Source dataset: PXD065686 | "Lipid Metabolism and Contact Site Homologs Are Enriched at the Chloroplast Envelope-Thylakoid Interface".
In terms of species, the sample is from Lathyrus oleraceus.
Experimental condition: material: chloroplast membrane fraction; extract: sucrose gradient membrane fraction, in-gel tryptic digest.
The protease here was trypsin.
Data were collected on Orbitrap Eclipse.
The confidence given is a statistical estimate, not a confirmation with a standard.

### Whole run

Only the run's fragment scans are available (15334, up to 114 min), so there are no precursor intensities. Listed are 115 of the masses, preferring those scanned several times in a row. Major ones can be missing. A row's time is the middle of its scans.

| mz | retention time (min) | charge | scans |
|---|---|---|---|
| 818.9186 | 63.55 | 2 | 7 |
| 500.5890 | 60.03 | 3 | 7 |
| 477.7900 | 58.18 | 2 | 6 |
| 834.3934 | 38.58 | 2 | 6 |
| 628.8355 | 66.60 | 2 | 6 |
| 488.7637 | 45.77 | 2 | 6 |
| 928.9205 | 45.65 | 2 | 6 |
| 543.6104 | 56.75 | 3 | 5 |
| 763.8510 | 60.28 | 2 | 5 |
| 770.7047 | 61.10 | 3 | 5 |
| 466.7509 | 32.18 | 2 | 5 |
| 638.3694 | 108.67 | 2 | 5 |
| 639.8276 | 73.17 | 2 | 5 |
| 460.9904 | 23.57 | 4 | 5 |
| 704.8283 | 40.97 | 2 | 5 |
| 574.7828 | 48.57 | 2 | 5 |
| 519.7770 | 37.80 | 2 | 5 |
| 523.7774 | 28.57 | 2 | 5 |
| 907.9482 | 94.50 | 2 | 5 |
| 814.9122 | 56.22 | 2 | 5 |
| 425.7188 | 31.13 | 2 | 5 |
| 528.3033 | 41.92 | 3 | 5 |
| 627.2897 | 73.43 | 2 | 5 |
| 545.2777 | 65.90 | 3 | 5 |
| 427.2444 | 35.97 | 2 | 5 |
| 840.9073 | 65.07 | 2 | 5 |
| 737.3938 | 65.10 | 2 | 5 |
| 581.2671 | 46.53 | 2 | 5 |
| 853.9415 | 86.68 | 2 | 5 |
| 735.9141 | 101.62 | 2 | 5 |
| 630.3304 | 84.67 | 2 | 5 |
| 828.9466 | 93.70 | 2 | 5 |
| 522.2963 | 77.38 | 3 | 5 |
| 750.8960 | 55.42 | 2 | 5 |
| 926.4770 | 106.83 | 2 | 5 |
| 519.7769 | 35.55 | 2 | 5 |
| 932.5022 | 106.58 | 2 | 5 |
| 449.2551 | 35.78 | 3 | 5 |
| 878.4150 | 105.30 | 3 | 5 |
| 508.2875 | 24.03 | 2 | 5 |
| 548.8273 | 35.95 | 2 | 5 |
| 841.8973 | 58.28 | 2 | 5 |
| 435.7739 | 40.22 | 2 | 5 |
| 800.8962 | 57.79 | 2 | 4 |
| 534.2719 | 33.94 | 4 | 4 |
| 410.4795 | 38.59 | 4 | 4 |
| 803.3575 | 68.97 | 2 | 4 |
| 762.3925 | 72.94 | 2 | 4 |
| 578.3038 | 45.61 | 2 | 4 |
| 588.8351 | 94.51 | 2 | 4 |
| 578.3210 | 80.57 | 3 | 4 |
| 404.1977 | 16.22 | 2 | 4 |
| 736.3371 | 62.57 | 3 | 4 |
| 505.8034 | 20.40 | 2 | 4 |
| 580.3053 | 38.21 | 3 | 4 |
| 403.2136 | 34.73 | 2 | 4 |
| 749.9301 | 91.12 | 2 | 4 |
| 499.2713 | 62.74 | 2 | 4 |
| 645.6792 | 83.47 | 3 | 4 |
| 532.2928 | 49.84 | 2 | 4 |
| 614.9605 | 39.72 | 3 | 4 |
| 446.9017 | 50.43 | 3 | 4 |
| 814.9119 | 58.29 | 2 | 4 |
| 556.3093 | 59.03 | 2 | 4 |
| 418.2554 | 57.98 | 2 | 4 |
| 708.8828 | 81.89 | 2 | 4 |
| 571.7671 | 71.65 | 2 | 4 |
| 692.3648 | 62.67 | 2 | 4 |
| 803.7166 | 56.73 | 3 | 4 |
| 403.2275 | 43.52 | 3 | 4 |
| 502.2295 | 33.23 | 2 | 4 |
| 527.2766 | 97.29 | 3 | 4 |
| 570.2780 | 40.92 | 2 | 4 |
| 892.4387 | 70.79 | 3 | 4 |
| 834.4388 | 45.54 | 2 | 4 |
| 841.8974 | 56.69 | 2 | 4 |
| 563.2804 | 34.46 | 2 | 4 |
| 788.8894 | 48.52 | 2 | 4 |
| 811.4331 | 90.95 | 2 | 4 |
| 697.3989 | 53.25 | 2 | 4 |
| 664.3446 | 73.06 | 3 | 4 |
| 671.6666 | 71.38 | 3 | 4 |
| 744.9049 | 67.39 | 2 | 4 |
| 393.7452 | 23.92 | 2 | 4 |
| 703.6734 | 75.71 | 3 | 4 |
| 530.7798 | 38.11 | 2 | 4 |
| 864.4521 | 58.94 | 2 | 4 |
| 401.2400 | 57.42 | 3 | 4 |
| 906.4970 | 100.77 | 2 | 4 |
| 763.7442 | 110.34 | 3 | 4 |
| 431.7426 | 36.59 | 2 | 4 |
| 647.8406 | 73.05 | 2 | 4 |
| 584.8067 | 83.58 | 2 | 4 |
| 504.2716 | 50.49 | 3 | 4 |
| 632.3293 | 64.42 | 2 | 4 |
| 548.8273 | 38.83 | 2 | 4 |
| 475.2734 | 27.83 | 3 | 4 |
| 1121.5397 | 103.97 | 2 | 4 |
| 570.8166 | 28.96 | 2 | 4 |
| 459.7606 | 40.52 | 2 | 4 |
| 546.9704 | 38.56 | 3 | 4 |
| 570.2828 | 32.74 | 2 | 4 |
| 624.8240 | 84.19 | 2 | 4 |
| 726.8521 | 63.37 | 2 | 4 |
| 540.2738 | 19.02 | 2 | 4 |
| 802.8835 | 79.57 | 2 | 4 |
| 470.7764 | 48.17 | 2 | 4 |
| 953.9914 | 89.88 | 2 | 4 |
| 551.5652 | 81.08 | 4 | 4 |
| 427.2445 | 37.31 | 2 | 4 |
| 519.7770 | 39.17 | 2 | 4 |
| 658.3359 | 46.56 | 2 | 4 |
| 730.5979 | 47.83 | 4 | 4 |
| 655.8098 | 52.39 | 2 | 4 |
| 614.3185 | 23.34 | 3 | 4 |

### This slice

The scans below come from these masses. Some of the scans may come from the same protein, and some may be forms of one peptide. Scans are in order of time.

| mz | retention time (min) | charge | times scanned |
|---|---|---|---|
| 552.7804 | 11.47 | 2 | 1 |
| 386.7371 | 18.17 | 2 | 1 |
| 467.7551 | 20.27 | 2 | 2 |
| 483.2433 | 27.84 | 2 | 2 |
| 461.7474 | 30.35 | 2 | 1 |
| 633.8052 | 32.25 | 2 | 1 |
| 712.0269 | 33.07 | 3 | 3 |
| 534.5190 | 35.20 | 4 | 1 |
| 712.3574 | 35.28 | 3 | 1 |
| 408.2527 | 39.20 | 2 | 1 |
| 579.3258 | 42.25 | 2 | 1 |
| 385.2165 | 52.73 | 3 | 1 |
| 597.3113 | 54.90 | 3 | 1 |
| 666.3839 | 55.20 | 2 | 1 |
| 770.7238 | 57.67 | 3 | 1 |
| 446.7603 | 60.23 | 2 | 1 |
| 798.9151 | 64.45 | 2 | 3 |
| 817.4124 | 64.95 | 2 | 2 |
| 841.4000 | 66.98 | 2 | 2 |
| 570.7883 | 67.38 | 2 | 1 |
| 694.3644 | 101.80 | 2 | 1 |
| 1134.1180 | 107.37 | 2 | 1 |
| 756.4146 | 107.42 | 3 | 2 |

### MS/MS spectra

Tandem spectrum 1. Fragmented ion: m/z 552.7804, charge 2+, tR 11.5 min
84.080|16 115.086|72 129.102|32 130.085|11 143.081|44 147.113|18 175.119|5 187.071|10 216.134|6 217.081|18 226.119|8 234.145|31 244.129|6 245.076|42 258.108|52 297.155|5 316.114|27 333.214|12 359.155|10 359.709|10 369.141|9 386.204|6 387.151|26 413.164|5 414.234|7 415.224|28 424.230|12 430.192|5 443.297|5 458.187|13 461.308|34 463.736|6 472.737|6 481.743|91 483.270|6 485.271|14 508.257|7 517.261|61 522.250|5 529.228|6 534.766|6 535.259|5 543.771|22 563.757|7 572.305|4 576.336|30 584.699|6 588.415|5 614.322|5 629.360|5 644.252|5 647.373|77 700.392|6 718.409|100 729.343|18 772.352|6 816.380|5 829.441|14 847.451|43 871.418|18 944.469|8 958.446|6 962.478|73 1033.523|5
Best hit: AADEAAN(+0.98)KVSK 0.99
Assigned peaks: 84.080 -> K-NH3 immonium, 115.086 -> a2, 129.102 -> y1-H2O, 130.085 -> y1-NH3, 143.081 -> b2, 147.113 -> y1, 187.071 -> internal-AD, 216.134 -> y2-H2O, 217.081 -> internal-DE-CO, 234.145 -> y2, 244.129 -> internal-N(+0.98)K, 245.076 -> internal-DE, 258.108 -> b3, 316.114 -> internal-ADE, 333.214 -> y3, 359.155 -> a4, 359.709 -> y7^2, 369.141 -> b4-H2O, 386.204 -> internal-AAN(+0.98)K, 387.151 -> b4, 414.234 -> internal-AN(+0.98)KV, 415.224 -> y8-H2O^2, 424.230 -> y8^2, 430.192 -> a5, 443.297 -> y4-H2O, 458.187 -> b5, 461.308 -> y4, 472.737 -> y9-H2O^2, 481.743 -> y9^2, 508.257 -> y10-H2O^2, 517.261 -> y10^2, 529.228 -> b6, 543.771 -> precursor-H2O^2, 576.336 -> y5, 629.360 -> y6-H2O, 644.252 -> b7, 647.373 -> y6, 700.392 -> y7-H2O, 718.409 -> y7, 772.352 -> b8, 829.441 -> y8-H2O, 847.451 -> y8, 871.418 -> b9, 944.469 -> y9-H2O, 958.446 -> b10, 962.478 -> y9, 1033.523 -> y10

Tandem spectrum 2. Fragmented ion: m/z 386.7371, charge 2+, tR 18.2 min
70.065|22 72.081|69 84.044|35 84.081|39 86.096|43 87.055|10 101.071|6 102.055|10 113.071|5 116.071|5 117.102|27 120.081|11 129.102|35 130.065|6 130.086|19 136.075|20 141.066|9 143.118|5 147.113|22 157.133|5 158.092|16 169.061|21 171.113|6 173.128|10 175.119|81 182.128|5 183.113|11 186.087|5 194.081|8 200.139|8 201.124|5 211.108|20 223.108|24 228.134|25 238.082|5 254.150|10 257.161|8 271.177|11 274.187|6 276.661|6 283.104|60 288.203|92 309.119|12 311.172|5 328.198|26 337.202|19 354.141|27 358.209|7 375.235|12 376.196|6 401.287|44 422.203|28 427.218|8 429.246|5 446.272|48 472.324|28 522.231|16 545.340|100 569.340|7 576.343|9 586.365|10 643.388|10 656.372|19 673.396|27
Best hit: VQVATVR 0.99
Assigned peaks: 72.081 -> V immonium, 84.044 -> Q-NH3 immonium, 101.071 -> Q immonium, 158.092 -> y1-NH3, 175.119 -> y1, 200.139 -> a2, 211.108 -> b2-NH3, 228.134 -> b2, 257.161 -> y2-NH3, 274.187 -> y2, 328.198 -> y6-H2O^2, 337.202 -> y6^2, 358.209 -> y3-NH3, 375.235 -> y3, 429.246 -> y4-NH3, 446.272 -> y4, 545.340 -> y5, 656.372 -> y6-NH3, 673.396 -> y6

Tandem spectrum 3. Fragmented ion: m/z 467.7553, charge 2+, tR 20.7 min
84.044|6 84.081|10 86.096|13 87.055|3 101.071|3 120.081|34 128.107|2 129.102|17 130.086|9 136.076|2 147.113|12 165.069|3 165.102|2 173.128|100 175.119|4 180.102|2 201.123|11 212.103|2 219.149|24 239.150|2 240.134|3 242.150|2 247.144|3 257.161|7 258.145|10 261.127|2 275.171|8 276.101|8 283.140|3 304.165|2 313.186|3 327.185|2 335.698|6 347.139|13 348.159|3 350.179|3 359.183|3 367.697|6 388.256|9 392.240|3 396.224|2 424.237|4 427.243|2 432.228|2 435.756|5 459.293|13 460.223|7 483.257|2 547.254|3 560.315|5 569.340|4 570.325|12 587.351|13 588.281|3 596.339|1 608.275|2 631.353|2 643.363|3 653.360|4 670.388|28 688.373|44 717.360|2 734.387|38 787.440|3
Best hit: SLM(+15.99)QALQK 0.99
Assigned peaks: 84.044 -> Q-NH3 immonium, 84.081 -> K-NH3 immonium, 86.096 -> L/I immonium, 101.071 -> Q immonium, 129.102 -> y1-H2O, 130.086 -> y1-NH3, 147.113 -> y1, 173.128 -> a2, 201.123 -> b2, 242.150 -> internal-LQ, 257.161 -> y2-H2O, 258.145 -> y2-NH3, 261.127 -> internal-LM(+15.99), 275.171 -> y2, 276.101 -> internal-M(+15.99)Q, 313.186 -> internal-QAL, 335.698 -> y6-CH4SO^2, 347.139 -> internal-M(+15.99)QA, 348.159 -> b3, 359.183 -> y6-NH3^2, 367.697 -> y6^2, 388.256 -> y3, 392.240 -> y7-CH4SO^2, 424.237 -> y7^2, 435.756 -> precursor-CH4SO^2, 459.293 -> y4, 460.223 -> internal-LM(+15.99)QA, 483.257 -> b5-CH4SO, 547.254 -> b5, 570.325 -> y5-NH3, 587.351 -> y5, 596.339 -> b6-CH4SO, 670.388 -> y6-CH4SO, 717.360 -> y6-NH3, 734.387 -> y6

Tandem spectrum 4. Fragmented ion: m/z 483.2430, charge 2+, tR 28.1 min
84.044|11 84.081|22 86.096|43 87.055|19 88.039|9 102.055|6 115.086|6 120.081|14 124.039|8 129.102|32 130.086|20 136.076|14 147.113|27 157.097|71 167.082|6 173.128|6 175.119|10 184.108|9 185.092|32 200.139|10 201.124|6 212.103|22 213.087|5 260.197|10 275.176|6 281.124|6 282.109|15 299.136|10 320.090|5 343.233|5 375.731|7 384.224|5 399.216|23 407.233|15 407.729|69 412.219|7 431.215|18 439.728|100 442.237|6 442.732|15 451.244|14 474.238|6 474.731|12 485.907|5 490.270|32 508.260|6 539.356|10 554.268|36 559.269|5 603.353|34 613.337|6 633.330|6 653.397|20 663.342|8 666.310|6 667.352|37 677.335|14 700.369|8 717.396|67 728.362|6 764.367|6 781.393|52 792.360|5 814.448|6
Best hit: SPNLM(+15.99)M(+15.99)LK 0.99
Assigned peaks: 84.081 -> K-NH3 immonium, 86.096 -> L/I immonium, 87.055 -> N immonium, 129.102 -> y1-H2O, 130.086 -> y1-NH3, 147.113 -> y1, 157.097 -> a2, 167.082 -> b2-H2O, 184.108 -> internal-PN-CO, 185.092 -> b2, 212.103 -> internal-PN, 260.197 -> y2, 281.124 -> b3-H2O, 282.109 -> b3-NH3, 299.136 -> b3, 343.233 -> y3-CH4SO, 384.224 -> a4, 407.233 -> y3, 407.729 -> y7-CH4SO^2, 412.219 -> b4, 431.215 -> y7-NH3^2, 439.728 -> y7^2, 451.244 -> precursor-CH4SO^2, 474.238 -> precursor-H2O^2, 474.731 -> precursor-NH3^2, 490.270 -> y4-CH4SO, 554.268 -> y4, 603.353 -> y5-CH4SO, 667.352 -> y5, 717.396 -> y6-CH4SO, 764.367 -> y6-NH3, 781.393 -> y6, 814.448 -> y7-CH4SO

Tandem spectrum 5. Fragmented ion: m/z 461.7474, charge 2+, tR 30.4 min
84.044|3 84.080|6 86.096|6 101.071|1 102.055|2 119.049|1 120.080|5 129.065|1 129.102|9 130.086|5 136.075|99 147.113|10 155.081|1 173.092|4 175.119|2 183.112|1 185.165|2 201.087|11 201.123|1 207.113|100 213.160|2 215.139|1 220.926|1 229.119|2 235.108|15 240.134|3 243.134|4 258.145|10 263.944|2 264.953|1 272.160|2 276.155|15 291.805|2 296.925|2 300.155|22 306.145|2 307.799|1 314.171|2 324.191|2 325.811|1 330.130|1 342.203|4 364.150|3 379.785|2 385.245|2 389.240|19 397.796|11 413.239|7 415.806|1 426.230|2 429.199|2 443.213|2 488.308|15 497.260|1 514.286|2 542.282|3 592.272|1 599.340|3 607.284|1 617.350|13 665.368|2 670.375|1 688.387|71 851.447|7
Best hit: AYAEVLEK 0.99
Assigned peaks: 84.044 -> E-H2O immonium, 84.080 -> K-NH3 immonium, 86.096 -> L/I immonium, 102.055 -> E immonium, 129.102 -> y1-H2O, 130.086 -> y1-NH3, 136.075 -> Y immonium, 147.113 -> y1, 173.092 -> internal-AE-CO, 185.165 -> internal-VL-CO, 201.087 -> internal-AE, 201.123 -> internal-EV-CO, 207.113 -> a2, 213.160 -> internal-VL, 215.139 -> internal-LE-CO, 229.119 -> internal-EV, 235.108 -> b2, 243.134 -> internal-LE, 258.145 -> y2-H2O, 276.155 -> y2, 300.155 -> internal-AEV, 306.145 -> b3, 324.191 -> internal-EVL-H2O, 342.203 -> internal-EVL, 364.150 -> internal-YAE, 389.240 -> y3, 413.239 -> internal-AEVL, 426.230 -> y7^2, 488.308 -> y4, 599.340 -> y5-H2O, 617.350 -> y5, 670.375 -> y6-H2O, 688.387 -> y6, 851.447 -> y7

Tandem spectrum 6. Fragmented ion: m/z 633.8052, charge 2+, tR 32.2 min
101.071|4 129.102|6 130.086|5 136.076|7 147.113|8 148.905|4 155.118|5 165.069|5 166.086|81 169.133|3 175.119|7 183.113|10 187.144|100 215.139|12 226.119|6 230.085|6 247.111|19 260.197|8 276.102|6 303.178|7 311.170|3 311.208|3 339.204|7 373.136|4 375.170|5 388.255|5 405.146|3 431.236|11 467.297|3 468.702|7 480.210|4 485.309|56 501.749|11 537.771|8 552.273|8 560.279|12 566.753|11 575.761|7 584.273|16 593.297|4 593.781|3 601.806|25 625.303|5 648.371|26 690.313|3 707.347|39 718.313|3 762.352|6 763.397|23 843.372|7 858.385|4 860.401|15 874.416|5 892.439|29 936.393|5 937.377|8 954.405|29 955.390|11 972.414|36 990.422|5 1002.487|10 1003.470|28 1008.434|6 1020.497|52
Best hit: VM(+15.99)QEDYPGALK 0.99
Assigned peaks: 101.071 -> Q immonium, 129.102 -> y1-H2O, 130.086 -> y1-NH3, 136.076 -> Y immonium, 147.113 -> y1, 183.113 -> b2-CH4SO, 226.119 -> internal-PGA, 247.111 -> b2, 260.197 -> y2, 311.170 -> b3-CH4SO, 339.204 -> internal-PGAL, 373.136 -> internal-QED, 375.170 -> b3, 388.255 -> y4, 405.146 -> internal-M(+15.99)QE, 485.309 -> y5, 501.749 -> y9-H2O^2, 552.273 -> y10-CH4SO^2, 575.761 -> y10-NH3^2, 584.273 -> y10^2, 601.806 -> precursor-CH4SO^2, 648.371 -> y6, 763.397 -> y7, 892.439 -> y8, 1002.487 -> y9-H2O, 1003.470 -> y9-NH3, 1020.497 -> y9

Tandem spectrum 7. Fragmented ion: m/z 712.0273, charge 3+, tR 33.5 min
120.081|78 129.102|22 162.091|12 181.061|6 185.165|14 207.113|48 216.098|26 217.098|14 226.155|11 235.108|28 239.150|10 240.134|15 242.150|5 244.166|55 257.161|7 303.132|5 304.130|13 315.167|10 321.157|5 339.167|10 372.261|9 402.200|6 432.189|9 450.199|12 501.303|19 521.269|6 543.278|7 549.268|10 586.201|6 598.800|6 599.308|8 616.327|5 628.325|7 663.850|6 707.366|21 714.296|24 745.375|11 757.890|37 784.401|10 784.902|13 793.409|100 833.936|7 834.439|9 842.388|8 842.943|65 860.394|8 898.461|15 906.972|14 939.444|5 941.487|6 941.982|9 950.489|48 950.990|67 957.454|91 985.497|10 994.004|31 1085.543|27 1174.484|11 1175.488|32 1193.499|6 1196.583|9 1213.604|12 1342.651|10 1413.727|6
Best hit: FSSQVATSIQKPDEDEKPK 0.99
Assigned peaks: 120.081 -> F immonium, 129.102 -> y1-H2O, 207.113 -> a2, 216.098 -> internal-SQ, 217.098 -> b2-H2O, 226.155 -> y2-H2O, 235.108 -> b2, 242.150 -> y4-H2O^2, 244.166 -> y2, 257.161 -> internal-QK, 303.132 -> internal-SSQ, 304.130 -> b3-H2O, 315.167 -> internal-SQV, 372.261 -> y3, 402.200 -> internal-SSQV, 432.189 -> b4-H2O, 450.199 -> b4, 501.303 -> y4, 521.269 -> a5, 543.278 -> y9^2, 549.268 -> b5, 586.201 -> internal-PDEDE, 598.800 -> y10-NH3^2, 599.308 -> y5-NH3, 616.327 -> y5, 663.850 -> y11^2, 707.366 -> y12^2, 714.296 -> internal-PDEDEK, 745.375 -> y6, 757.890 -> y13^2, 784.401 -> y14-H2O^2, 784.902 -> y14-NH3^2, 793.409 -> y14^2, 833.936 -> y15-H2O^2, 834.439 -> y15-H2O^2 iso1, 842.388 -> y7-H2O, 842.943 -> y15^2, 860.394 -> y7, 898.461 -> y16-NH3^2, 906.972 -> y16^2, 939.444 -> y8-H2O, 941.487 -> y17-H2O^2, 941.982 -> y17-NH3^2, 950.489 -> y17^2, 950.990 -> y17^2 iso1, 957.454 -> y8, 994.004 -> y18^2, 1085.543 -> y9, 1196.583 -> y10-NH3, 1213.604 -> y10, 1413.727 -> y12

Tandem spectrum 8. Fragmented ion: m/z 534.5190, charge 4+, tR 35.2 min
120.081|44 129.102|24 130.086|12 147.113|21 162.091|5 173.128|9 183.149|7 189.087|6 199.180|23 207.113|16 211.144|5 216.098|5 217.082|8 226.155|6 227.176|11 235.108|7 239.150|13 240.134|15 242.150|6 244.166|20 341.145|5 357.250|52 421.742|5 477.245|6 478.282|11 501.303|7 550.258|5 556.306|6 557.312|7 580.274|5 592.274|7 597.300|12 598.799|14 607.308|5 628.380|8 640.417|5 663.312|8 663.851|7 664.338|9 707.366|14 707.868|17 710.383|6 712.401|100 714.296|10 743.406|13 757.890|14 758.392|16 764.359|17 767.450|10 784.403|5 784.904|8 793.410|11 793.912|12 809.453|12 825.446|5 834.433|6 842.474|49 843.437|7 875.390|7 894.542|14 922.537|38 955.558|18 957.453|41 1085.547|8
Relative to scan 7, the neutral mass is about 0.99 Da heavier. Shared peaks include scan 7's y2, y4, y8, y9, y11^2, y12^2, y13^2 and y14^2.
Best hit: FSSQ(+0.98)VATSIQKPDEDEKPK 0.85
Assigned peaks: 120.081 -> F immonium, 129.102 -> y1-H2O, 130.086 -> y1-NH3, 147.113 -> y1, 207.113 -> a2, 226.155 -> y2-H2O, 235.108 -> b2, 242.150 -> y4-H2O^2, 244.166 -> y2, 501.303 -> y4, 598.799 -> y10-NH3^2, 607.308 -> y10^2, 663.851 -> y11^2, 707.366 -> y12^2, 707.868 -> y12^2 iso1, 714.296 -> internal-PDEDEK, 757.890 -> y13^2, 758.392 -> y13^2 iso1, 784.403 -> y14-H2O^2, 784.904 -> y14-H2O^2 iso1, 793.410 -> y14^2, 793.912 -> y14^2 iso1, 834.433 -> y15-NH3^2, 957.453 -> y8, 1085.547 -> y9

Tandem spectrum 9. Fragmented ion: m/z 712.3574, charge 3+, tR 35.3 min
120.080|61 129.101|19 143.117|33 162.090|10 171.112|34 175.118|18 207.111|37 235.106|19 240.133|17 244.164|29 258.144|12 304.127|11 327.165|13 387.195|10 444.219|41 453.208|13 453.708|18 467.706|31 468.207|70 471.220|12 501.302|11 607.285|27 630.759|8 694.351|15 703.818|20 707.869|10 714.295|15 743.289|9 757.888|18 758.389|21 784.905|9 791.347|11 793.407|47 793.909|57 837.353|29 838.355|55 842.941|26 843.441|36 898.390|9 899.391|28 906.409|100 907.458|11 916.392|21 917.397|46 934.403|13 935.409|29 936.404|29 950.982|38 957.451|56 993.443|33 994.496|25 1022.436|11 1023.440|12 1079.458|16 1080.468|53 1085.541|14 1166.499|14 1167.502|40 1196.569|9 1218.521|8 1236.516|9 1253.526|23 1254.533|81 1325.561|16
The same neutral mass as scan 8, at another charge and at about the same time. The peaks in common include that scan's b2, y2, y4, y8, y9, y13^2 and y14^2.
Best hit: FSSQ(+0.98)VATSIQKPDEDEKPK 0.95
Assigned peaks: 120.080 -> F immonium, 129.101 -> y1-H2O, 207.111 -> a2, 235.106 -> b2, 244.164 -> y2, 304.127 -> b3-H2O, 501.302 -> y4, 714.295 -> internal-PDEDEK, 757.888 -> y13^2, 758.389 -> y13^2 iso1, 784.905 -> y14-NH3^2, 791.347 -> b8-H2O, 793.407 -> y14^2, 793.909 -> y14^2 iso1, 842.941 -> y15^2, 843.441 -> y15^2 iso1, 907.458 -> y16^2, 950.982 -> y17^2, 957.451 -> y8, 994.496 -> y18^2, 1085.541 -> y9, 1196.569 -> y10-NH3

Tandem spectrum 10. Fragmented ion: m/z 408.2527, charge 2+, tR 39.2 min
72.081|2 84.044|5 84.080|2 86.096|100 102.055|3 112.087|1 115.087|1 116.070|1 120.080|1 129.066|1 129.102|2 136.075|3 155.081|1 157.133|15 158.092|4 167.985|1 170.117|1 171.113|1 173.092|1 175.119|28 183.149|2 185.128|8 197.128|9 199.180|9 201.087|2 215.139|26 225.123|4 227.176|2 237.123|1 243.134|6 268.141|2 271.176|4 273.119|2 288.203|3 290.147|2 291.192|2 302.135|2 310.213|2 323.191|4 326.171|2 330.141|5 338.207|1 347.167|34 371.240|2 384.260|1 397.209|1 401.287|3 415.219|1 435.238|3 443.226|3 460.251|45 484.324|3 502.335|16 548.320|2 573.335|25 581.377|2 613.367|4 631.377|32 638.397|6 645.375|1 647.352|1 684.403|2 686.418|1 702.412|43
Best hit: IAQ(+0.98)TLLR 0.99
Assigned peaks: 86.096 -> L/I immonium, 112.087 -> R-NH3 immonium, 157.133 -> a2, 158.092 -> y1-NH3, 173.092 -> internal-AQ(+0.98)-CO, 175.119 -> y1, 185.128 -> b2, 197.128 -> internal-TL-H2O, 199.180 -> internal-LL-CO, 201.087 -> internal-AQ(+0.98), 215.139 -> internal-TL, 227.176 -> internal-LL, 271.176 -> y2-NH3, 288.203 -> y2, 302.135 -> internal-AQ(+0.98)T, 384.260 -> y3-NH3, 397.209 -> b4-H2O, 401.287 -> y3, 415.219 -> b4, 484.324 -> y4-H2O, 502.335 -> y4, 613.367 -> y5-H2O, 631.377 -> y5, 684.403 -> y6-H2O, 702.412 -> y6

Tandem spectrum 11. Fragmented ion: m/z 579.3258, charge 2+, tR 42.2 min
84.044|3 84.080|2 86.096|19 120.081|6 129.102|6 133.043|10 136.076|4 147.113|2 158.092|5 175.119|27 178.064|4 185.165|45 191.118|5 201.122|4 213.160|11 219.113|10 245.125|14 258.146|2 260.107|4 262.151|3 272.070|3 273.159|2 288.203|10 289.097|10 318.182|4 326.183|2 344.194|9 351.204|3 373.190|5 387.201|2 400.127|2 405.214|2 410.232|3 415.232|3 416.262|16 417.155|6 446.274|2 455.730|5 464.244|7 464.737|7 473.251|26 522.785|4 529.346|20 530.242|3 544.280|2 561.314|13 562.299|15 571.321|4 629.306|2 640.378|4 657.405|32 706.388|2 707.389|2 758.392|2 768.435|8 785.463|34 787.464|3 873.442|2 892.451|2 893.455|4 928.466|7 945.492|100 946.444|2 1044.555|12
Best hit: IVC(+57.02)QQLQLR 0.99
Assigned peaks: 84.044 -> Q-NH3 immonium, 86.096 -> L/I immonium, 133.043 -> C(cam) immonium, 158.092 -> y1-NH3, 175.119 -> y1, 185.165 -> a2, 213.160 -> b2, 260.107 -> internal-VC(+57.02), 288.203 -> y2, 289.097 -> internal-C(+57.02)Q, 373.190 -> b3, 416.262 -> y3, 417.155 -> internal-C(+57.02)QQ, 464.737 -> y7-NH3^2, 473.251 -> y7^2, 522.785 -> y8^2, 529.346 -> y4, 530.242 -> internal-C(+57.02)QQL, 629.306 -> b5, 640.378 -> y5-NH3, 657.405 -> y5, 768.435 -> y6-NH3, 785.463 -> y6, 928.466 -> y7-NH3, 945.492 -> y7, 1044.555 -> y8

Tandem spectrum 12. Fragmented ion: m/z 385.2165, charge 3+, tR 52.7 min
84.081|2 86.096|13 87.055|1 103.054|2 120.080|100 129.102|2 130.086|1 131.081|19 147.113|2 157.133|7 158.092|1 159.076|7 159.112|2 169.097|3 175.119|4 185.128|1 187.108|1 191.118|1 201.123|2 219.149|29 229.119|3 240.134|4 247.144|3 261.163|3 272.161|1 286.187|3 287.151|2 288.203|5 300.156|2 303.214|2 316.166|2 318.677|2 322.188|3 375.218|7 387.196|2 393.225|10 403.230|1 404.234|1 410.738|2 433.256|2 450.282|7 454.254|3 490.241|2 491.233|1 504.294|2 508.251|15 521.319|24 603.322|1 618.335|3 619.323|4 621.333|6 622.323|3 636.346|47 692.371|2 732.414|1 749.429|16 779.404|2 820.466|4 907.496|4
Best hit: FVSAIDAFRK 0.99
Assigned peaks: 84.081 -> K-NH3 immonium, 86.096 -> L/I immonium, 120.080 -> F immonium, 129.102 -> y1-H2O, 130.086 -> y1-NH3, 131.081 -> internal-SA-CO, 147.113 -> y1, 157.133 -> internal-AI-CO, 159.076 -> internal-SA, 159.112 -> internal-VS-CO, 169.097 -> internal-VS-H2O, 185.128 -> internal-AI, 187.108 -> internal-VS, 201.123 -> internal-ID-CO, 219.149 -> a2, 229.119 -> internal-ID, 247.144 -> b2, 261.163 -> y4^2, 272.161 -> internal-SAI, 286.187 -> y2-NH3, 300.156 -> internal-AID, 303.214 -> y2, 316.166 -> b3-H2O, 318.677 -> y5^2, 375.218 -> y6^2, 410.738 -> y7^2, 433.256 -> y3-NH3, 450.282 -> y3, 454.254 -> y8^2, 490.241 -> internal-DAFR, 504.294 -> y4-NH3, 521.319 -> y4, 618.335 -> y5-H2O, 619.323 -> y5-NH3, 636.346 -> y5, 749.429 -> y6, 820.466 -> y7, 907.496 -> y8

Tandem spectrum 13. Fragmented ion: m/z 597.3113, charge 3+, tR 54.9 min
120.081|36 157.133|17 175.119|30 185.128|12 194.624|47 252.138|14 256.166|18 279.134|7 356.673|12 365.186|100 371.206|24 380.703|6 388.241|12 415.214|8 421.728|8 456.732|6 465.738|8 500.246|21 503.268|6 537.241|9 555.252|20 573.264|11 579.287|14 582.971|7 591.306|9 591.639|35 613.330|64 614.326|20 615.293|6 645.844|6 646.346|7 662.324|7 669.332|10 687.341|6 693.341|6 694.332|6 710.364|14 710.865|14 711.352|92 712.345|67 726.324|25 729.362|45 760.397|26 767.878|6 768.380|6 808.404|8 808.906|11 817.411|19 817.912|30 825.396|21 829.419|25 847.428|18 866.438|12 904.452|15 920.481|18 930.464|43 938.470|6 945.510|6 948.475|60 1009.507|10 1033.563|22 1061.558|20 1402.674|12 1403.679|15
Best hit: RVDELFSTIPEDGRR 0.99
Assigned peaks: 120.081 -> b2-NH3^2, 175.119 -> y1, 194.624 -> y3^2, 252.138 -> y4^2, 356.673 -> y6-NH3^2, 365.186 -> y6^2, 371.206 -> b3, 380.703 -> b6^2, 388.241 -> y3, 415.214 -> b7-H2O^2, 421.728 -> y7^2, 465.738 -> b8-H2O^2, 500.246 -> b4, 503.268 -> y4, 555.252 -> internal-PEDGR, 591.306 -> precursor-H2O^3, 591.639 -> precursor-NH3^3, 613.330 -> b5, 645.844 -> y11^2, 646.346 -> y11^2 iso1, 710.364 -> y12^2, 710.865 -> y12^2 iso1, 711.352 -> y6-H2O, 729.362 -> y6, 760.397 -> b6, 767.878 -> y13^2, 768.380 -> y13^2 iso1, 808.404 -> b14^2, 808.906 -> y14-NH3^2, 817.411 -> y14^2, 817.912 -> y14^2 iso1, 829.419 -> b7-H2O, 847.428 -> b7, 920.481 -> a8, 930.464 -> b8-H2O, 948.475 -> b8, 1033.563 -> a9, 1061.558 -> b9, 1402.674 -> b12, 1403.679 -> b12 iso1

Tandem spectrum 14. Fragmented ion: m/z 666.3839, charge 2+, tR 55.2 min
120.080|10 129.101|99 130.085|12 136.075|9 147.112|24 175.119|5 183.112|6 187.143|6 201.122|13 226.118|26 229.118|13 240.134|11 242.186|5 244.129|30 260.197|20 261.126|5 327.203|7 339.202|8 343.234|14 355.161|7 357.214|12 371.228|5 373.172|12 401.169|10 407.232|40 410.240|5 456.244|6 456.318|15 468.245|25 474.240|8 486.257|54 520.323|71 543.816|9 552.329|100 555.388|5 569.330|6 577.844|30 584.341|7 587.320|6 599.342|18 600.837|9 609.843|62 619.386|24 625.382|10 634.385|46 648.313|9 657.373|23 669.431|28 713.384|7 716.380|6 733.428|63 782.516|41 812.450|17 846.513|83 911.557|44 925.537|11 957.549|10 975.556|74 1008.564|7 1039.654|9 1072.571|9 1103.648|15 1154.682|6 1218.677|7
Best hit: IDKELNVIM(+15.99)IK 0.99
Assigned peaks: 129.101 -> y1-H2O, 130.085 -> y1-NH3, 147.112 -> y1, 201.122 -> a2, 229.118 -> b2, 242.186 -> y2-H2O, 244.129 -> internal-DK, 260.197 -> y2, 261.126 -> internal-IM(+15.99), 327.203 -> internal-LNV, 339.202 -> b3-H2O, 343.234 -> y3-CH4SO, 355.161 -> internal-DKE-H2O, 357.214 -> b3, 371.228 -> internal-KEL, 373.172 -> internal-DKE, 407.232 -> y3, 456.244 -> internal-ELNV, 456.318 -> y4-CH4SO, 468.245 -> b4-H2O, 474.240 -> internal-NVIM(+15.99), 486.257 -> b4, 543.816 -> y9-NH3^2, 552.329 -> y9^2, 555.388 -> y5-CH4SO, 577.844 -> y10-CH4SO^2, 599.342 -> b5, 600.837 -> y10-H2O^2, 609.843 -> y10^2, 619.386 -> y5, 634.385 -> precursor-CH4SO^2, 657.373 -> precursor-H2O^2, 669.431 -> y6-CH4SO, 713.384 -> b6, 733.428 -> y6, 782.516 -> y7-CH4SO, 812.450 -> b7, 846.513 -> y7, 911.557 -> y8-CH4SO, 925.537 -> b8, 957.549 -> y8-H2O, 975.556 -> y8, 1039.654 -> y9-CH4SO, 1072.571 -> b9, 1103.648 -> y9, 1154.682 -> y10-CH4SO, 1218.677 -> y10

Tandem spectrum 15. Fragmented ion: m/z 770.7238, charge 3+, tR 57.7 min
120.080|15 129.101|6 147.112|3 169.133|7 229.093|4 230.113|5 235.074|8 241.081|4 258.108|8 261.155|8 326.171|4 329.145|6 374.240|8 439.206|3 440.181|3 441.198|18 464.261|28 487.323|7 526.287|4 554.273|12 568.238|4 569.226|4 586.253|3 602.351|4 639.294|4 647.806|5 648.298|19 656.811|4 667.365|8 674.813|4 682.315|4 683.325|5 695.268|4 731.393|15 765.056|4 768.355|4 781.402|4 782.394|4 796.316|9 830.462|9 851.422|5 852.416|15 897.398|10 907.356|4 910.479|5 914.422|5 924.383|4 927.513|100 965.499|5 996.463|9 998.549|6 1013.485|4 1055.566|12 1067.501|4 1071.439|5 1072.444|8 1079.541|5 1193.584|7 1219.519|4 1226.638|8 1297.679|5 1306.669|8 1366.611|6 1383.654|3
Best hit: QEAQEKAEVAGNGAPVEDILNK 0.99
Assigned peaks: 129.101 -> y1-H2O, 147.112 -> y1, 229.093 -> internal-GNG, 230.113 -> a2, 241.081 -> b2-NH3, 258.108 -> b2, 261.155 -> y2, 326.171 -> internal-PVE, 329.145 -> b3, 374.240 -> y3, 440.181 -> b4-NH3, 441.198 -> internal-PVED, 464.261 -> y8^2, 487.323 -> y4, 568.238 -> b5-H2O, 569.226 -> b5-NH3, 602.351 -> y5, 647.806 -> b13-H2O^2, 648.298 -> b13-NH3^2, 656.811 -> b13^2, 667.365 -> internal-PVEDIL, 683.325 -> b14-H2O^2, 731.393 -> y6, 768.355 -> b7-NH3, 830.462 -> y7, 897.398 -> b8-NH3, 914.422 -> b8, 927.513 -> y8, 996.463 -> b9-NH3, 998.549 -> y9, 1013.485 -> b9, 1055.566 -> y10, 1067.501 -> b10-NH3, 1226.638 -> y12, 1297.679 -> y13, 1366.611 -> b14-NH3, 1383.654 -> b14

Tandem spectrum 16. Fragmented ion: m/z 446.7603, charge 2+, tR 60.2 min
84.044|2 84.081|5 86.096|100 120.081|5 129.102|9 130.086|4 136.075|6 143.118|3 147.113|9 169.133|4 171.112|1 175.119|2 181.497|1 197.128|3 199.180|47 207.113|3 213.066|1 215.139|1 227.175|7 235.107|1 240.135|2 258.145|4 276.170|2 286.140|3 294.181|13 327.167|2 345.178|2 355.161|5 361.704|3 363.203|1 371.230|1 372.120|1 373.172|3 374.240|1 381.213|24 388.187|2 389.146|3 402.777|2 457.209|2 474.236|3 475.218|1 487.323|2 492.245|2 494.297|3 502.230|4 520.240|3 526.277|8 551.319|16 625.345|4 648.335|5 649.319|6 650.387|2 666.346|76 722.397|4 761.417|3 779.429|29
Best hit: LIYNELK 0.50
Assigned peaks: 84.044 -> E-H2O immonium, 84.081 -> K-NH3 immonium, 86.096 -> L/I immonium, 129.102 -> y1-H2O, 130.086 -> y1-NH3, 136.075 -> Y immonium, 147.113 -> y1, 199.180 -> a2, 227.175 -> b2, 371.230 -> y3-H2O, 381.213 -> y6-H2O^2, 520.240 -> internal-IYNE, 648.335 -> y5-H2O, 649.319 -> y5-NH3, 666.346 -> y5, 761.417 -> y6-H2O, 779.429 -> y6

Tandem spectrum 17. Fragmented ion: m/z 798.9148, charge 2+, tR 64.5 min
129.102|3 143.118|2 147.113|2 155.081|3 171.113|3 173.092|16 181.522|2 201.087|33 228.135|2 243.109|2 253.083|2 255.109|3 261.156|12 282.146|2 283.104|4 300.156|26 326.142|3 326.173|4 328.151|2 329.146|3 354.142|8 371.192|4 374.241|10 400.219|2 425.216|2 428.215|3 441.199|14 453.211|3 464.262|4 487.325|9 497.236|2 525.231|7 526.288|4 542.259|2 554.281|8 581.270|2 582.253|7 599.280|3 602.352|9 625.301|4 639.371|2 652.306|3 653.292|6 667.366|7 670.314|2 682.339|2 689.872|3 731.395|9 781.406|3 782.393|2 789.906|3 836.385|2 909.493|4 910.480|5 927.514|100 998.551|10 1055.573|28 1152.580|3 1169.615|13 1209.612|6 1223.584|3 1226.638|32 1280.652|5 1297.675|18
Against scan 15, the neutral mass is about 713.33 Da lighter. The peaks in common include that scan's y5, y6, y8, y8^2, y9, y10, y12 and y13. Moved by the same mass: scan 15's b8 to 201.087 (b2 here), b9 to 300.156 (b3 here), b14 to 670.314 (b8 here).
Best hit: AEVAGNGAPVEDILNK 0.99
Assigned peaks: 129.102 -> y1-H2O, 143.118 -> internal-VA-CO, 147.113 -> y1, 171.113 -> internal-VA, 173.092 -> a2, 201.087 -> b2, 228.135 -> internal-LN, 243.109 -> internal-AGN, 261.156 -> y2, 282.146 -> b3-H2O, 300.156 -> b3, 326.173 -> internal-PVE, 371.192 -> b4, 374.241 -> y3, 400.219 -> a5, 428.215 -> b5, 441.199 -> internal-PVED, 464.262 -> y8^2, 487.325 -> y4, 525.231 -> b6-NH3, 542.259 -> b6, 554.281 -> internal-PVEDI, 581.270 -> b7-H2O, 582.253 -> b7-NH3, 599.280 -> b7, 602.352 -> y5, 652.306 -> b8-H2O, 653.292 -> b8-NH3, 667.366 -> internal-PVEDIL, 670.314 -> b8, 689.872 -> y14-H2O^2, 731.395 -> y6, 789.906 -> precursor-H2O^2, 927.514 -> y8, 998.551 -> y9, 1055.573 -> y10, 1169.615 -> y11, 1209.612 -> y12-NH3, 1223.584 -> b13, 1226.638 -> y12, 1280.652 -> y13-NH3, 1297.675 -> y13

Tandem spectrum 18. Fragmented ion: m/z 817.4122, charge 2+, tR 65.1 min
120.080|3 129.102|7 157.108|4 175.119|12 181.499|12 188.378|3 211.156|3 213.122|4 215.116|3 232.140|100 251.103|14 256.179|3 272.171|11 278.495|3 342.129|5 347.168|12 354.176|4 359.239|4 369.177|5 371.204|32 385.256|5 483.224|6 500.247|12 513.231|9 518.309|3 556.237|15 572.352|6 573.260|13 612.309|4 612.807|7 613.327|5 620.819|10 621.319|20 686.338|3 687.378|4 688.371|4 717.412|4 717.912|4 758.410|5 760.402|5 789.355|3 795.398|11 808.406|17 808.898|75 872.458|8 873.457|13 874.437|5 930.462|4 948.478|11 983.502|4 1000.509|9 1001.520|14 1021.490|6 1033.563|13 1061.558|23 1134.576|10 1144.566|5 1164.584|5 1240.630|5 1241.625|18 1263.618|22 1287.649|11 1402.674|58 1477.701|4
Against scan 13, this peptide measures about 156.10 Da lighter. Shared peaks include scan 13's b3, b4, b5, b6, b8, b9, b12 and y1. Shifted by that mass: that scan's y3 to 232.140 (y2 here), y4 to 347.168 (y3 here), y6 to 573.260 (y5 here).
Best hit: RVDELFSTIPEDGR 0.99
Assigned peaks: 120.080 -> F immonium, 157.108 -> y1-H2O, 175.119 -> y1, 215.116 -> y2-NH3, 232.140 -> y2, 256.179 -> b2, 342.129 -> internal-PED, 347.168 -> y3, 354.176 -> b3-NH3, 371.204 -> b3, 483.224 -> b4-NH3, 500.247 -> b4, 556.237 -> y5-NH3, 573.260 -> y5, 613.327 -> b5, 686.338 -> y6, 760.402 -> b6, 808.406 -> precursor-H2O^2, 808.898 -> precursor-NH3^2, 874.437 -> y8, 930.462 -> b8-H2O, 948.478 -> b8, 1021.490 -> y9, 1033.563 -> a9, 1061.558 -> b9, 1134.576 -> y10, 1263.618 -> y11, 1287.649 -> b11, 1402.674 -> b12, 1477.701 -> y13

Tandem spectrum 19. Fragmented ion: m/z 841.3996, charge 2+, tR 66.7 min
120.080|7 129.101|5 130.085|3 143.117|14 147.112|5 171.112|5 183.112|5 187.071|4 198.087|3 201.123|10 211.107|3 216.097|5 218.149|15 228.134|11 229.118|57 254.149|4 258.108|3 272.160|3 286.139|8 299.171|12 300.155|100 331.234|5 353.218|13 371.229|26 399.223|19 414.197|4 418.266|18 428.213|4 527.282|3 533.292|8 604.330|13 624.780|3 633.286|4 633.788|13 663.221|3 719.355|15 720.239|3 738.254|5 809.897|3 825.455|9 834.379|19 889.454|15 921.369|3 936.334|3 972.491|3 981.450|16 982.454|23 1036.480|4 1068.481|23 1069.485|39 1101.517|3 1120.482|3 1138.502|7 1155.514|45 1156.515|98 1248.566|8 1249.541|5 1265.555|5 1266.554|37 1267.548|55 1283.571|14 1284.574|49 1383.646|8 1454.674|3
Best hit: LN(+0.98)AVQSSFDDADSIAK 0.95
Assigned peaks: 120.080 -> F immonium, 129.101 -> y1-H2O, 130.085 -> y1-NH3, 143.117 -> internal-AV-CO, 147.112 -> y1, 171.112 -> internal-AV, 187.071 -> internal-N(+0.98)A, 198.087 -> internal-QS-H2O, 201.123 -> a2, 211.107 -> b2-H2O, 216.097 -> internal-QS, 218.149 -> y2, 228.134 -> internal-VQ, 229.118 -> b2, 272.160 -> a3, 286.139 -> internal-N(+0.98)AV, 299.171 -> internal-AVQ, 300.155 -> b3, 331.234 -> y3, 371.229 -> a4, 399.223 -> b4, 414.197 -> internal-N(+0.98)AVQ, 418.266 -> y4, 527.282 -> b5, 533.292 -> y5, 604.330 -> y6, 633.286 -> y12-H2O^2, 719.355 -> y7, 834.379 -> y8, 981.450 -> y9, 1068.481 -> y10, 1155.514 -> y11, 1265.555 -> y12-H2O, 1266.554 -> y12-NH3, 1267.548 -> y12-NH3 iso1, 1283.571 -> y12

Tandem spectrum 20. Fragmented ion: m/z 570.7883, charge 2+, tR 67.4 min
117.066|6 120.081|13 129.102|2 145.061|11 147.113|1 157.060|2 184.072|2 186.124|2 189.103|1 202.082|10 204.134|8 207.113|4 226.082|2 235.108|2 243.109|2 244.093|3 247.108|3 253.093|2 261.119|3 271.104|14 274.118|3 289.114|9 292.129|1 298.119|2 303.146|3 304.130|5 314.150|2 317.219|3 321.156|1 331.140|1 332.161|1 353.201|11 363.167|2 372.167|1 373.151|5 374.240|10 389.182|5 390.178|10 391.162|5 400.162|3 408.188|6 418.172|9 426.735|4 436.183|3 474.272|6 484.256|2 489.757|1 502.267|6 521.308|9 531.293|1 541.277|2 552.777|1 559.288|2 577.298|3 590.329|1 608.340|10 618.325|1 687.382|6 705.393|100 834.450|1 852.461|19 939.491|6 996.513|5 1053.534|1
Best hit: SGGSFPSFGLGK 0.99
Assigned peaks: 117.066 -> a2, 120.081 -> F immonium, 129.102 -> y1-H2O, 145.061 -> b2, 147.113 -> y1, 184.072 -> b3-H2O, 186.124 -> y2-H2O, 202.082 -> b3, 204.134 -> y2, 207.113 -> internal-SF-CO, 235.108 -> internal-SF, 261.119 -> a4, 271.104 -> b4-H2O, 274.118 -> internal-GSF-H2O, 289.114 -> b4, 292.129 -> internal-GSF, 314.150 -> internal-SFP-H2O, 317.219 -> y3, 332.161 -> internal-SFP, 353.201 -> y7^2, 374.240 -> y4, 389.182 -> internal-GSFP, 408.188 -> a5, 418.172 -> b5-H2O, 426.735 -> y8^2, 436.183 -> b5, 489.757 -> y10-H2O^2, 502.267 -> internal-PSFGL, 521.308 -> y5, 559.288 -> internal-PSFGLG, 590.329 -> y6-H2O, 608.340 -> y6, 687.382 -> y7-H2O, 705.393 -> y7, 834.450 -> y8-H2O, 852.461 -> y8, 939.491 -> y9, 996.513 -> y10, 1053.534 -> y11

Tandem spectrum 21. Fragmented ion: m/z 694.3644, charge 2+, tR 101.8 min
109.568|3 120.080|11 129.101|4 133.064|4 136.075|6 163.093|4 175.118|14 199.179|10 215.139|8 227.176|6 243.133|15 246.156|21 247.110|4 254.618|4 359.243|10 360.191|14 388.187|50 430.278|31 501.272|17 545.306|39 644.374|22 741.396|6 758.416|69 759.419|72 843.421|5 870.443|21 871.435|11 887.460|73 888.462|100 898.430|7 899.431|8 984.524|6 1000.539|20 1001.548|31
Best hit: (-17.03)-QYLLENVDALAR 0.99
Assigned peaks: 136.075 -> Y immonium, 175.118 -> y1, 199.179 -> internal-LL-CO, 215.139 -> internal-LE-CO, 227.176 -> internal-LL, 243.133 -> internal-LE, 246.156 -> y2, 247.110 -> a2, 359.243 -> y3, 360.191 -> a3, 388.187 -> b3, 430.278 -> y4, 501.272 -> b4, 545.306 -> y5, 644.374 -> y6, 741.396 -> y7-NH3, 758.416 -> y7, 843.421 -> b7, 887.460 -> y8, 1000.539 -> y9

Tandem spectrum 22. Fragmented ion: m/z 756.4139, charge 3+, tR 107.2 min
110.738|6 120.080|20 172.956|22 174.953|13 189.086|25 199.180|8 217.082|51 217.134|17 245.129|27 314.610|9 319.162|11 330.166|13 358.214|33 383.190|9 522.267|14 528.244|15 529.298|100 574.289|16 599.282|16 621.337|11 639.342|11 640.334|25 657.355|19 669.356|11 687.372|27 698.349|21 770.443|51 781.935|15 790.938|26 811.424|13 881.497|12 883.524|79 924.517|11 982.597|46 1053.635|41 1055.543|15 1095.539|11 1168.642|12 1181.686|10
Best hit: SELPFLPSNTQAVILQPLGDK 0.99
Assigned peaks: 120.080 -> F immonium, 189.086 -> a2, 217.082 -> b2, 217.134 -> internal-PF-CO, 245.129 -> internal-PF, 319.162 -> y3, 330.166 -> b3, 358.214 -> internal-LPF, 383.190 -> internal-PLGD, 528.244 -> internal-PSNTQ, 529.298 -> y5, 574.289 -> b5, 599.282 -> internal-PSNTQA, 639.342 -> y6-H2O, 640.334 -> y6-NH3, 657.355 -> y6, 669.356 -> b6-H2O, 687.372 -> b6, 770.443 -> y7, 781.935 -> y15-H2O^2, 790.938 -> y15^2, 883.524 -> y8, 982.597 -> y9, 1053.635 -> y10, 1181.686 -> y11

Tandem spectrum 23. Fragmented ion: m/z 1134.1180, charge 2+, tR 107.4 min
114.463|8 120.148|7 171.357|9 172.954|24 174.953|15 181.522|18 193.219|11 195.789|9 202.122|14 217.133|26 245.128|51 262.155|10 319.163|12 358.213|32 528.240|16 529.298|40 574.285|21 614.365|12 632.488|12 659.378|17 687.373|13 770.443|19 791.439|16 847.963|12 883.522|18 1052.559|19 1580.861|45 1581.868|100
Same neutral mass as scan 22, at another charge and at about the same time. Recurring here: scan 22's b5, b6, y3, y5, y7 and y8.
Best hit: SELPFLPSNTQAVILQPLGDK 0.90
Assigned peaks: 319.163 -> y3, 358.213 -> internal-LPF, 528.240 -> internal-PSNTQ, 529.298 -> y5, 574.285 -> b5, 659.378 -> a6, 687.373 -> b6, 770.443 -> y7, 883.522 -> y8, 1580.861 -> y15

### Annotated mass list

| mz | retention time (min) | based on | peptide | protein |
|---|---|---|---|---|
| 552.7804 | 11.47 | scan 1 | AADEAAN(+0.98)KVSK | NAD(P)-binding domain-containing protein (A0A9D4ZZT6) |
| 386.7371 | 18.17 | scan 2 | VQVATVR | NAD(P)-binding domain-containing protein (A0A9D4ZZT6) |
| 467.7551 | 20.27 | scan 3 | SLM(+15.99)QALQK | DUF7148 domain-containing protein (A0A9D4W4L0) |
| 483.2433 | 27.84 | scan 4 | SPNLM(+15.99)M(+15.99)LK | Rhodanese-like domain-containing protein 4A, chloroplastic (A0A9D4Y122) |
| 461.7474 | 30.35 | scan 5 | AYAEVLEK | NAD(P)-binding domain-containing protein (A0A9D4ZZT6) |
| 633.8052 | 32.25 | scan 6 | VM(+15.99)QEDYPGALK | Protein SLOW GREEN 1, chloroplastic (A0A9D5A7H0) |
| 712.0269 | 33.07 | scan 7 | FSSQVATSIQKPDEDEKPK | NAD(P)-binding domain-containing protein (A0A9D4ZZT6) |
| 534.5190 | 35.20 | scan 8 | FSSQ(+0.98)VATSIQKPDEDEKPK | NAD(P)-binding domain-containing protein (A0A9D4ZZT6) |
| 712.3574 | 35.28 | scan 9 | FSSQ(+0.98)VATSIQKPDEDEKPK | NAD(P)-binding domain-containing protein (A0A9D4ZZT6) |
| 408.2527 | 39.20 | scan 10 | IAQ(+0.98)TLLR | NAD(P)-binding domain-containing protein (A0A9D4ZZT6) |
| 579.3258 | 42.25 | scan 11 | IVC(+57.02)QQLQLR | Pentatricopeptide repeat-containing protein (A0A9D5APR3) |
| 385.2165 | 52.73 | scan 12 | FVSAIDAFRK | Rhodanese-like domain-containing protein 4A, chloroplastic (A0A9D4Y122) |
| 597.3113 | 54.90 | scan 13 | RVDELFSTIPEDGRR | NAD(P)-binding domain-containing protein (A0A9D4ZZT6) |
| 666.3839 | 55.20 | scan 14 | IDKELNVIM(+15.99)IK | Large ribosomal subunit protein uL3c (A0A9D4WIS6) |
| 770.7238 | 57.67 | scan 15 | QEAQEKAEVAGNGAPVEDILNK | NAD(P)-binding domain-containing protein (A0A9D4ZZT6) |
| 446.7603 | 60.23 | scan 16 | LIYNELK (uncertain) | - |
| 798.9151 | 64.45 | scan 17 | AEVAGNGAPVEDILNK | NAD(P)-binding domain-containing protein (A0A9D4ZZT6) |
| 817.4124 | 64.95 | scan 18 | RVDELFSTIPEDGR | NAD(P)-binding domain-containing protein (A0A9D4ZZT6) |
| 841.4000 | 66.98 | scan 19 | LN(+0.98)AVQSSFDDADSIAK | NAD(P)-binding domain-containing protein (A0A9D4ZZT6) |
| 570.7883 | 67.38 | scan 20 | SGGSFPSFGLGK | NAD(P)-binding domain-containing protein (A0A9D4ZZT6) |
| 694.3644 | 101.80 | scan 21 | (-17.03)-QYLLENVDALAR | Thioredoxin-like protein HCF164, chloroplastic (A0A9D4YHQ4) |
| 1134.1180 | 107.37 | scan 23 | SELPFLPSNTQAVILQPLGDK | Variant 3 (A0A9D5BB75) |
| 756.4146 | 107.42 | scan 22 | SELPFLPSNTQAVILQPLGDK | Variant 3 (A0A9D5BB75) |

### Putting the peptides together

- Scans 1, 2, 5, 7, 8, 9, 10, 13, 15, 17, 18, 19 and 20: 11 peptides of NAD(P)-binding domain-containing protein (KIW84_075688, A0A9D4ZZT6). These scans cover residues 39-50, 124-130, 166-181, 343-357, 359-366, 375-407 and 420-445 of its 503 residues.
- Scans 4 and 12: 2 peptides of Rhodanese-like domain-containing protein 4A, chloroplastic (KIW84_033341, A0A9D4Y122). These scans cover residues 132-141 and 164-171 of its 342 residues.